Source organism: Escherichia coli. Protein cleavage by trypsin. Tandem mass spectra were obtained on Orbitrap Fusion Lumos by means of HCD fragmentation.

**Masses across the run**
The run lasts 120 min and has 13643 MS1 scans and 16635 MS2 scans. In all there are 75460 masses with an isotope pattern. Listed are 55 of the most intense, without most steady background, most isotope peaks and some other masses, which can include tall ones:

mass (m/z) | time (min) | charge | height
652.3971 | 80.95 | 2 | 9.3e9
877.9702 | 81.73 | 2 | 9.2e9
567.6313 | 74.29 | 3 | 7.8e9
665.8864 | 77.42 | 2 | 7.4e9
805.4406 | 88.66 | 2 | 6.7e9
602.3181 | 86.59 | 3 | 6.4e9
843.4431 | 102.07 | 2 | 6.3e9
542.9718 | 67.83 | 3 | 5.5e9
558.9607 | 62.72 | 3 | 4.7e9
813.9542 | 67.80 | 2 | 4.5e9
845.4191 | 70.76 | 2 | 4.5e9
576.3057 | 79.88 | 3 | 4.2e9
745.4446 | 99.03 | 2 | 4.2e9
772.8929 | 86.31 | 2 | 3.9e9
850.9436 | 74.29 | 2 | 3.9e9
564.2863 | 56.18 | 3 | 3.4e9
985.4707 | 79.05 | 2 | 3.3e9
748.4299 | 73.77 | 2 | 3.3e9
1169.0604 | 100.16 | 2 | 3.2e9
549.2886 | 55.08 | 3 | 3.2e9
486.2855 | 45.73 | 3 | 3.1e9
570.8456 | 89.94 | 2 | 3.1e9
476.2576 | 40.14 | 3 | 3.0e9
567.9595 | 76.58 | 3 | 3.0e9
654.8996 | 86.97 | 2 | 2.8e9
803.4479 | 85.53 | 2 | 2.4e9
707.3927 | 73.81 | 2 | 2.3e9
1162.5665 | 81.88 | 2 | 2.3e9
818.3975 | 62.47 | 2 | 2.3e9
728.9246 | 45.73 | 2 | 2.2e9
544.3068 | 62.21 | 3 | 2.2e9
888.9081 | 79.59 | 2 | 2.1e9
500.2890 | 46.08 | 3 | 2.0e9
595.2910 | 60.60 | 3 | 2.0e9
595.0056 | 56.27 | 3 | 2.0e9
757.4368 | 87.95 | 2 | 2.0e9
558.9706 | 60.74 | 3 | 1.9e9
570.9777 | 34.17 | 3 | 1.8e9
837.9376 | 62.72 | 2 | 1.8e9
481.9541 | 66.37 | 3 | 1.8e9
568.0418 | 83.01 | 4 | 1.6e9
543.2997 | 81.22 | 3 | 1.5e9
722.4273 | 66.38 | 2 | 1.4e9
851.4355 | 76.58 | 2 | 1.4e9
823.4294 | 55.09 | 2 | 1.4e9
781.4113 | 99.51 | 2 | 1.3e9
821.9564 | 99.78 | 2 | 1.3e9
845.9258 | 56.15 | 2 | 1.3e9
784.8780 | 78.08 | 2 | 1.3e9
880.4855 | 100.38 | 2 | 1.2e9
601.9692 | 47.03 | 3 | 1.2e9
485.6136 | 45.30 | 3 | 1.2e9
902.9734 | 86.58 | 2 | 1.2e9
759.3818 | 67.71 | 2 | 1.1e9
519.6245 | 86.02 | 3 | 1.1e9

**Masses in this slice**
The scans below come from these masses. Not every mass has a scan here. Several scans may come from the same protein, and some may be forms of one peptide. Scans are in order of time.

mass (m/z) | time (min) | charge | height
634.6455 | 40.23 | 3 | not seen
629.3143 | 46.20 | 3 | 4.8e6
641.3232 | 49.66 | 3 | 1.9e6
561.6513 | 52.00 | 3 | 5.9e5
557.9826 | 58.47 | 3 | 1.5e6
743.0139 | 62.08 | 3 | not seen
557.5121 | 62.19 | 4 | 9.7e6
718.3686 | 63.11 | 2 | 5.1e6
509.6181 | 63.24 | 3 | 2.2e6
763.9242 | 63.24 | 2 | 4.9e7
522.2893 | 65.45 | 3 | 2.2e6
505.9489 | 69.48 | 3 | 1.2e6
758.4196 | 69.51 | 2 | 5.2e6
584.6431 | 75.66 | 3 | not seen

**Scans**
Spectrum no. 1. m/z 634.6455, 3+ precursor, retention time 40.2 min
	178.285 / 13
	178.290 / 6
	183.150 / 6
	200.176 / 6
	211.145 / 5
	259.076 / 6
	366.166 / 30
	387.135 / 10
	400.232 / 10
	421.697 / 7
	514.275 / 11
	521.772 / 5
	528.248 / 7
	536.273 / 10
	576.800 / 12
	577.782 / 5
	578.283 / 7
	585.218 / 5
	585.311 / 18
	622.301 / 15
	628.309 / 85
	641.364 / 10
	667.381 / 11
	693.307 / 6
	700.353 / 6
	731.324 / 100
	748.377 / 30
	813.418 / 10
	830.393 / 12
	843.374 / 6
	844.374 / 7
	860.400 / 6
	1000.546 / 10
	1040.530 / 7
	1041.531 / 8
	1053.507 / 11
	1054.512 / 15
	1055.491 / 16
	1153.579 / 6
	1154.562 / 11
Fragment assignments: 400.232 is y3; 514.275 is y4; 528.248 is b10^2; 577.782 is b11^2; 578.283 is b11^2 13C; 585.311 is y5; 748.377 is y6; 1055.491 is b10; 1154.562 is b11
Peptide candidates:
* ALLM[Oxidation]HGTEGEVYANPQR 90%
Protein: Uncharacterized protein YbiB (ybiB, P30177)
Probable co-eluting peptide: QM[Oxidation]QVGGKDPLVPEENDK, charge 3, m/z 633.98; its peaks: 731.324 is y6; 830.393 is y7; 860.400 is b8; 1040.530 is y9

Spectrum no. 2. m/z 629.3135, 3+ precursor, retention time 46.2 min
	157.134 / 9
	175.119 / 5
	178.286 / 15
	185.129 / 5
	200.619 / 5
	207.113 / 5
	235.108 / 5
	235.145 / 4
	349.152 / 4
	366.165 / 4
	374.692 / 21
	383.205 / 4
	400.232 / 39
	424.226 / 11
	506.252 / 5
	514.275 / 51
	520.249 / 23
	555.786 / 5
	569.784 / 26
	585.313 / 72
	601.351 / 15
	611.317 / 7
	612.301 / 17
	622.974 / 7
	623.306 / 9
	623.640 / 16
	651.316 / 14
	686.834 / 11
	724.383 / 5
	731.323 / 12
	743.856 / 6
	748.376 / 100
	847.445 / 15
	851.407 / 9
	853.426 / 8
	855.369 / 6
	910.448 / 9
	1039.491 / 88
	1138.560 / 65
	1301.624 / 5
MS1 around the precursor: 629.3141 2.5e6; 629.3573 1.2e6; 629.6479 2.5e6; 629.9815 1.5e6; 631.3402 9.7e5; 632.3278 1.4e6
Against scan 1, the neutral mass is about 16.00 Da lighter. The peaks in common include scan 1's y3, y4, y5 and y6. Moved by the same mass, divided by the ion's charge: scan 1's b10 to 1039.491, b10^2 to 520.249, b11 to 1138.560, b11^2 to 569.784.
Fragment assignments: 157.134 is a2; 175.119 is y1; 185.129 is b2; 200.619 is y3^2; 207.113 is internal YA-28; 235.108 is internal YA; 349.152 is internal YAN; 374.692 is y6^2; 383.205 is y3-17; 400.232 is y3; 424.226 is y7^2; 514.275 is y4; 520.249 is b10^2; 569.784 is b11^2; 585.313 is y5; 623.306 is p-18^3; 623.640 is p-17^3; 651.316 is b12^2; 686.834 is b13^2; 724.383 is b7; 743.856 is b14^2; 748.376 is y6; 847.445 is y7; 851.407 is y15^2; 853.426 is b8; 910.448 is b9; 1039.491 is b10; 1138.560 is b11; 1301.624 is b12
Peptide candidates:
* ALLMHGTEGEVYANPQR 99%
Protein: Uncharacterized protein YbiB (ybiB, P30177)

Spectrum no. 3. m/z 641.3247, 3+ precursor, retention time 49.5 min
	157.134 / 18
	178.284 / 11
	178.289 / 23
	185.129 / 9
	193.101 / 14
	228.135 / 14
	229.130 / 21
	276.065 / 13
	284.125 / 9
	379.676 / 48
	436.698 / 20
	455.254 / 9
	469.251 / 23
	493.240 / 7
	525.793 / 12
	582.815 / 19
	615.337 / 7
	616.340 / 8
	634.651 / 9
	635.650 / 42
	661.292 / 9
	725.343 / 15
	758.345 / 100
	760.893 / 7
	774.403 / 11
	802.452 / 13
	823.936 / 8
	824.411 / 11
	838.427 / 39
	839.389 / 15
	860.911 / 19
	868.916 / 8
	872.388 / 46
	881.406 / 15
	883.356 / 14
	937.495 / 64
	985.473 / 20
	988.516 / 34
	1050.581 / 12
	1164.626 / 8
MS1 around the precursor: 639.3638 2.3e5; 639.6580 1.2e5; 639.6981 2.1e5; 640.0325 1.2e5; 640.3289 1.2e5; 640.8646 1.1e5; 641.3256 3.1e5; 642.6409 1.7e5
Fragment assignments: 228.135 is b2; 379.676 is y7^2; 436.698 is y8^2; 469.251 is b8^2; 493.240 is y9^2; 525.793 is b9^2; 582.815 is b10^2; 635.650 is p-17^3; 661.292 is y6; 725.343 is b6; 758.345 is y7; 838.427 is b7; 872.388 is y8; 937.495 is b8; 985.473 is y9; 1050.581 is b9; 1164.626 is b10
Peptide candidates:
* LNHC[Carbamidomethyl]SLLVINPGNNNDK 90%
Protein: Cyclic di-GMP binding protein BcsE (bcsE, P37657)

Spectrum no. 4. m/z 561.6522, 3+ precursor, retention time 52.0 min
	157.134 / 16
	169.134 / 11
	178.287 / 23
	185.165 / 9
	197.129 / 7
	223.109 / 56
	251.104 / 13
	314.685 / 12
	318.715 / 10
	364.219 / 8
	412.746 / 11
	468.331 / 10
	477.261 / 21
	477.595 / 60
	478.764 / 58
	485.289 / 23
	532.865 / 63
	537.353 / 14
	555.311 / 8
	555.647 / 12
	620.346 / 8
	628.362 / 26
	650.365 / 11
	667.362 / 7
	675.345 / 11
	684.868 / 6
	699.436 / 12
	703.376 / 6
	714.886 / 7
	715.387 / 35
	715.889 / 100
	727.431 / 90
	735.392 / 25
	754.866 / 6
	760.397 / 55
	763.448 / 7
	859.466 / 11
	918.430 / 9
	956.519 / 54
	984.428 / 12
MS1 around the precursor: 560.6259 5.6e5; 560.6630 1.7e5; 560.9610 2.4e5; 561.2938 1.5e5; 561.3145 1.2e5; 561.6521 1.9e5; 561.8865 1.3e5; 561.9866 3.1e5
Fragment assignments: 314.685 is b5^2; 364.219 is b6^2; 412.746 is b7^2; 468.331 is b4; 478.764 is y9^2; 555.647 is p-18^3; 628.362 is b5; 699.436 is a6; 703.376 is y6; 727.431 is b6; 760.397 is y7; 859.466 is y8; 956.519 is y9
Peptide candidates:
* RVLVC[Carbamidomethyl]VPVGATQVER 90%
Protein: Cell shape-determining protein MreB (mreB, P0A9X4)

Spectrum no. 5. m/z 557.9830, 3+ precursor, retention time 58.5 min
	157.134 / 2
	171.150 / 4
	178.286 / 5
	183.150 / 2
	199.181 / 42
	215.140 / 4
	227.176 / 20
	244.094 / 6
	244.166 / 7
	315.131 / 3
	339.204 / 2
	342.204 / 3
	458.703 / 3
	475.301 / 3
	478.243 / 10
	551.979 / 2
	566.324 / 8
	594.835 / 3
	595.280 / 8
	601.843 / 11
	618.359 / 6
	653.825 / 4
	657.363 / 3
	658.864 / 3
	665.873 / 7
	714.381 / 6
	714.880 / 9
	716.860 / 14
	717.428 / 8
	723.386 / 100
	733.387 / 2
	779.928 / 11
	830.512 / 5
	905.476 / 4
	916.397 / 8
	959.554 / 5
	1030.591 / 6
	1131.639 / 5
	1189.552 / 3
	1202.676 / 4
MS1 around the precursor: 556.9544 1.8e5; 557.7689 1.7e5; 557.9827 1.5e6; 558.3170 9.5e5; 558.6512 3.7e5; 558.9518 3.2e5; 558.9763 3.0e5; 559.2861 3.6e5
Fragment assignments: 199.181 is a2; 227.176 is b2; 244.094 is internal DQ; 315.131 is internal DQA; 342.204 is b3; 475.301 is y4; 551.979 is p-18^3; 566.324 is y10^2; 601.843 is y11^2; 618.359 is y5; 657.363 is y12-17^2; 665.873 is y12^2; 714.381 is y13-18^2; 714.880 is y13-18^2 13C; 717.428 is y6; 723.386 is y13^2; 779.928 is y14^2; 830.512 is y7; 959.554 is y8; 1030.591 is y9; 1131.639 is y10; 1202.676 is y11
Peptide candidates:
* LIDQATAEIVE[Methyl]TAKR 90%
Protein: Small ribosomal subunit protein uS10 (rpsJ, P0A7R7)

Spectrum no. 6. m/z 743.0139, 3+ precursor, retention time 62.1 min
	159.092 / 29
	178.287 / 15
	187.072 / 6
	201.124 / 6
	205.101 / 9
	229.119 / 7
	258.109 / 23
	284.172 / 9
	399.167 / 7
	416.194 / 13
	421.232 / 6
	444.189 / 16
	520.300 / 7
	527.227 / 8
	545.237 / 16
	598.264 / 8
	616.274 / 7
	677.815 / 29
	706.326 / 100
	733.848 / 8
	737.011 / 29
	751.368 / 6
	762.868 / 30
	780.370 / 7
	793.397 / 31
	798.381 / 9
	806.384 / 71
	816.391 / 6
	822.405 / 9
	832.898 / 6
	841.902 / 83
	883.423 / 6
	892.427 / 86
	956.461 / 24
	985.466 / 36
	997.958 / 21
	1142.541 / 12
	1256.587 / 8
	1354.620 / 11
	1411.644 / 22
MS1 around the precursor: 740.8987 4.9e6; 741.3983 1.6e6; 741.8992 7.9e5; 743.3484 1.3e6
Fragment assignments: 159.092 is W immonium; 187.072 is internal GE; 201.124 is internal SI; 258.109 is b3; 284.172 is y2; 399.167 is internal PDW; 416.194 is a4; 421.232 is y3; 444.189 is b4; 520.300 is y4; 527.227 is b5-18; 545.237 is b5; 598.264 is b6-18; 616.274 is b6; 677.815 is y11^2; 706.326 is y12^2; 737.011 is p-18^3; 762.868 is y13^2; 793.397 is y7; 798.381 is b8-18; 806.384 is y14^2; 816.391 is b8; 832.898 is y15-18^2; 841.902 is y15^2; 883.423 is y16-18^2; 892.427 is y16^2; 956.461 is y8; 985.466 is y17^2; 1142.541 is y9; 1354.620 is y11; 1411.644 is y12
Peptide candidates:
* AGEWTASIGPDWYGTDVHHK 99%
Protein: Glyoxylate/hydroxypyruvate reductase B (tkrA, P58220) (or a close relative)

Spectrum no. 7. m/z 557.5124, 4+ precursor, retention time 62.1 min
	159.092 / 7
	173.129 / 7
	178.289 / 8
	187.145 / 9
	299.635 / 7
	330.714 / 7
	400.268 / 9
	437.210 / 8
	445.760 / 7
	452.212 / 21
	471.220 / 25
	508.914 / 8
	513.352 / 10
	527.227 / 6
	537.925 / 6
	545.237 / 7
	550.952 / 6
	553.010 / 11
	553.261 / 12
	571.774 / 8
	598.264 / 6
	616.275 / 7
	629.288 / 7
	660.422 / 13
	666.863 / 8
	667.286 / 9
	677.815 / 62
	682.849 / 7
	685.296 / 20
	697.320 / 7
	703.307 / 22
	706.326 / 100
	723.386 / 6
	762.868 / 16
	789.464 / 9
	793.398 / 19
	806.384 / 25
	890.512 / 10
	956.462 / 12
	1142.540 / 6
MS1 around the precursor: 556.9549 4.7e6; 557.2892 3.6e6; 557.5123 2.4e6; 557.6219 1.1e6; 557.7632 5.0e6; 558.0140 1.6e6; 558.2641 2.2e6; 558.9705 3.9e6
Same neutral mass as scan 6, at another charge and at about the same time. Shared peaks include that scan's b6, y7, y8, y9, y11^2, y12^2, y13^2 and y14^2.
Fragment assignments: 159.092 is W immonium; 452.212 is y11^3; 471.220 is y12^3; 508.914 is y13^3; 527.227 is b5-18; 537.925 is y14^3; 545.237 is b5; 553.010 is p-18^4; 553.261 is p-17^4; 571.774 is y9^2; 598.264 is b6-18; 616.275 is b6; 629.288 is y10^2; 677.815 is y11^2; 685.296 is b7-18; 697.320 is y12-18^2; 703.307 is b7; 706.326 is y12^2; 762.868 is y13^2; 793.398 is y7; 806.384 is y14^2; 956.462 is y8; 1142.540 is y9
Peptide candidates:
* AGEWTASIGPDWYGTDVHHK 90%
Protein: Glyoxylate/hydroxypyruvate reductase B (tkrA, P58220) (or a close relative)

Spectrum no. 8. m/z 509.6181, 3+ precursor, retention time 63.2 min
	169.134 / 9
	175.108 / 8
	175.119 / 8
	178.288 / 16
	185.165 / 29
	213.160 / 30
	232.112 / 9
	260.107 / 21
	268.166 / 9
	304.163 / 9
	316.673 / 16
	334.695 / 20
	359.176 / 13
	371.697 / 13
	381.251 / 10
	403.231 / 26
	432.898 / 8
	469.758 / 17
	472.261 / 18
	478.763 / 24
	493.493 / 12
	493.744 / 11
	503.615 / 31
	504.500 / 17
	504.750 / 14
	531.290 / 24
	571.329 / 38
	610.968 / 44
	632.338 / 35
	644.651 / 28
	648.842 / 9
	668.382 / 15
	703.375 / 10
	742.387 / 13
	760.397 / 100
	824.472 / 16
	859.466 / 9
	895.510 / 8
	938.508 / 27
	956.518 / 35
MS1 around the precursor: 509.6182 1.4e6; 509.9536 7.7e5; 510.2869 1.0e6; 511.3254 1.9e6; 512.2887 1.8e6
Compared with scan 4, this peptide measures about 156.10 Da lighter. Shared peaks include scan 4's y6, y7, y8, y9 and y9^2. Moved by the same mass: that scan's b5 to 472.261 (b4 here), b6 to 571.329 (b5 here).
Fragment assignments: 175.119 is y1; 185.165 is a2; 213.160 is b2; 232.112 is internal VC[Carbamidomethyl]-28; 260.107 is internal VC[Carbamidomethyl]; 304.163 is y2; 316.673 is y5^2; 359.176 is internal VC[Carbamidomethyl]V; 371.697 is y7-18^2; 403.231 is y3; 469.758 is y9-18^2; 472.261 is b4; 478.763 is y9^2; 503.615 is p-18^3; 531.290 is y4; 571.329 is b5; 632.338 is y5; 648.842 is y12-18^2; 668.382 is b6; 703.375 is y6; 742.387 is y7-18; 760.397 is y7; 824.472 is b8; 859.466 is y8; 895.510 is b9; 938.508 is y9-18; 956.518 is y9
Peptide candidates:
* VLVC[Carbamidomethyl]VPVGATQVER 99%
Protein: Cell shape-determining protein MreB (mreB, P0A9X4)

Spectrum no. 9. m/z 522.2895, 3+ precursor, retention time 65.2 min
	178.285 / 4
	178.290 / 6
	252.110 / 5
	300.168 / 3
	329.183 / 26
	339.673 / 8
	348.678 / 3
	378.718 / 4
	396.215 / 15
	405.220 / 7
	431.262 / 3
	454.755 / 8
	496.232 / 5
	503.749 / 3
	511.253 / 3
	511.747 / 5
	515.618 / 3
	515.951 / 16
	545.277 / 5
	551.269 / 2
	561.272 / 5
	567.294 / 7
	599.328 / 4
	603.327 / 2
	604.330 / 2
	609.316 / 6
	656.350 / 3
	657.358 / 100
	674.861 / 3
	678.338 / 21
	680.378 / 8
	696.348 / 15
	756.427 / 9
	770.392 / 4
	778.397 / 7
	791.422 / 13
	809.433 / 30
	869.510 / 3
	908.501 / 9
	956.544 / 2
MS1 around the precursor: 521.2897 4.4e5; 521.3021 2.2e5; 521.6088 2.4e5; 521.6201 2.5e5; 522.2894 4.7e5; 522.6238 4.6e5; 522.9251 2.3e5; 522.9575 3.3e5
Fragment assignments: 252.110 is b2; 329.183 is y6^2; 339.673 is b6-18^2; 348.678 is b6^2; 378.718 is y7^2; 396.215 is b7-18^2; 405.220 is b7^2; 431.262 is y4; 454.755 is b8^2; 496.232 is b4; 511.253 is internal PEQGV; 609.316 is b5; 657.358 is y6; 678.338 is b6-18; 696.348 is b6; 756.427 is y7; 791.422 is b7-18; 809.433 is b7; 869.510 is y8; 908.501 is b8; 956.544 is y9
Peptide candidates:
* HNPFLSLVPEQGVK 99%
Protein: Ribosomal protein uS12 methylthiotransferase RimO (rimO, P0AEI5)

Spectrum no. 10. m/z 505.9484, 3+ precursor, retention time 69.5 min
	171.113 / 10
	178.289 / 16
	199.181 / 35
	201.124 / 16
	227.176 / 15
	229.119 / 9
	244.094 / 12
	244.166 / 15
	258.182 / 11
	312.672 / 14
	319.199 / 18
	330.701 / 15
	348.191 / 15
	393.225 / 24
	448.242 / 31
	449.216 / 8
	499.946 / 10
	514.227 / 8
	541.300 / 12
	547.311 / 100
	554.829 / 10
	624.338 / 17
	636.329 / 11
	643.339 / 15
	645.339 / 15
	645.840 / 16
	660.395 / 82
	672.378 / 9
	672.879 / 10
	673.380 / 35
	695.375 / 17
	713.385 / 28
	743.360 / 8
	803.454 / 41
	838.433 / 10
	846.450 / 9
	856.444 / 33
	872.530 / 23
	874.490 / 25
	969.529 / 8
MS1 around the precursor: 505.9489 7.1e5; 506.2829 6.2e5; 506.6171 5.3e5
Compared with scan 5, this peptide measures about 156.10 Da lighter. Recurring here: scan 5's b2. Shifted by that mass, divided by the ion's charge: that scan's y4 to 319.199 (y3 here), y8 to 803.454 (y7 here), y9 to 874.490 (y8 here), y13^2 to 645.339 (y12^2 here).
Fragment assignments: 199.181 is a2; 201.124 is y2-17; 227.176 is b2; 229.119 is internal ID; 244.094 is internal DQ; 319.199 is y3; 330.701 is y6^2; 393.225 is y7-18^2; 448.242 is y4; 499.946 is p-18^3; 541.300 is b5; 547.311 is y5; 624.338 is b6-18; 636.329 is y12-18^2; 645.339 is y12^2; 645.840 is y12^2 13C; 660.395 is y6; 695.375 is b7-18; 713.385 is b7; 803.454 is y7; 838.433 is b8-18; 856.444 is b8; 874.490 is y8; 969.529 is b9
Peptide candidates:
* LIDQATAE[Methyl]IVETAK 90%
Protein: Small ribosomal subunit protein uS10 (rpsJ, P0A7R7)

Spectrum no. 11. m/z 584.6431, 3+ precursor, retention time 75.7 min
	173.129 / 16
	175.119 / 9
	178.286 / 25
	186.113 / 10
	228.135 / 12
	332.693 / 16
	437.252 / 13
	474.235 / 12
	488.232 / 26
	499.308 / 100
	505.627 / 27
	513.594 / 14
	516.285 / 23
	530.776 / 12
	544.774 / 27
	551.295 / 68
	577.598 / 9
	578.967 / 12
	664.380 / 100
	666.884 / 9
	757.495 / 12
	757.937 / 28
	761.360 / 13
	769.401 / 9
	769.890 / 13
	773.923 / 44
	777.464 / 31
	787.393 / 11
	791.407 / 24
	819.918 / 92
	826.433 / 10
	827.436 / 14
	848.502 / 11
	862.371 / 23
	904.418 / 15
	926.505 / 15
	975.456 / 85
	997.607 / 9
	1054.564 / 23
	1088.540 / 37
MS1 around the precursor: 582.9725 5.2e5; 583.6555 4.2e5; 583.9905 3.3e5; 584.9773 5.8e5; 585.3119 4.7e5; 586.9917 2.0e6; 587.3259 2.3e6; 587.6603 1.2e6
Fragment assignments: 175.119 is y1; 228.135 is b3; 332.693 is y5^2; 437.252 is y3; 488.232 is b9^2; 544.774 is b10^2; 551.295 is y4; 578.967 is p-17^3; 664.380 is y5; 761.360 is b7; 777.464 is y6; 791.407 is y13^2; 819.918 is y14^2; 848.502 is y7; 904.418 is b8; 975.456 is b9; 1088.540 is b10
Peptide candidates:
* IGGDRFDE[Methyl]AIINYVR 85%
Protein: Cell shape-determining protein MreB (mreB, P0A9X4)

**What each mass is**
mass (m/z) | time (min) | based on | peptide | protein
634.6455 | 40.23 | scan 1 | ALLM[Oxidation]HGTEGEVYANPQR | ybiB
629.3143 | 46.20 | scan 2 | ALLMHGTEGEVYANPQR | ybiB
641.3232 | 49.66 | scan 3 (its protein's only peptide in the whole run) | LNHC[Carbamidomethyl]SLLVINPGNNNDK | bcsE (rests on one peptide)
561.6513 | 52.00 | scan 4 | RVLVC[Carbamidomethyl]VPVGATQVER | mreB
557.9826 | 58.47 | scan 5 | LIDQATAEIVE[Methyl]TAKR | rpsJ
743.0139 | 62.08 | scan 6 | AGEWTASIGPDWYGTDVHHK | tkrA (or a close relative)
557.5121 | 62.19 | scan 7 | AGEWTASIGPDWYGTDVHHK | tkrA (or a close relative)
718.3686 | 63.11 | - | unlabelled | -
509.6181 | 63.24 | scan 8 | VLVC[Carbamidomethyl]VPVGATQVER | mreB
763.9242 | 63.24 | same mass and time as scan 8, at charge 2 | VLVC[Carbamidomethyl]VPVGATQVER | mreB
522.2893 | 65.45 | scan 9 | HNPFLSLVPEQGVK | rimO
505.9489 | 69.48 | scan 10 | LIDQATAE[Methyl]IVETAK | rpsJ
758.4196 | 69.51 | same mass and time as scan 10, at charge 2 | LIDQATAE[Methyl]IVETAK | rpsJ
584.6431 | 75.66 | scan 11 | IGGDRFDE[Methyl]AIINYVR | mreB

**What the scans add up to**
- Scans 4, 8 and 11: 3 peptides of Cell shape-determining protein MreB (mreB, P0A9X4). These scans cover residues 109-123 and 189-203 of its 347 residues.
- Scans 5 and 10: 2 peptides of Small ribosomal subunit protein uS10 (rpsJ, P0A7R7). These scans cover residues 17-31 of its 103 residues.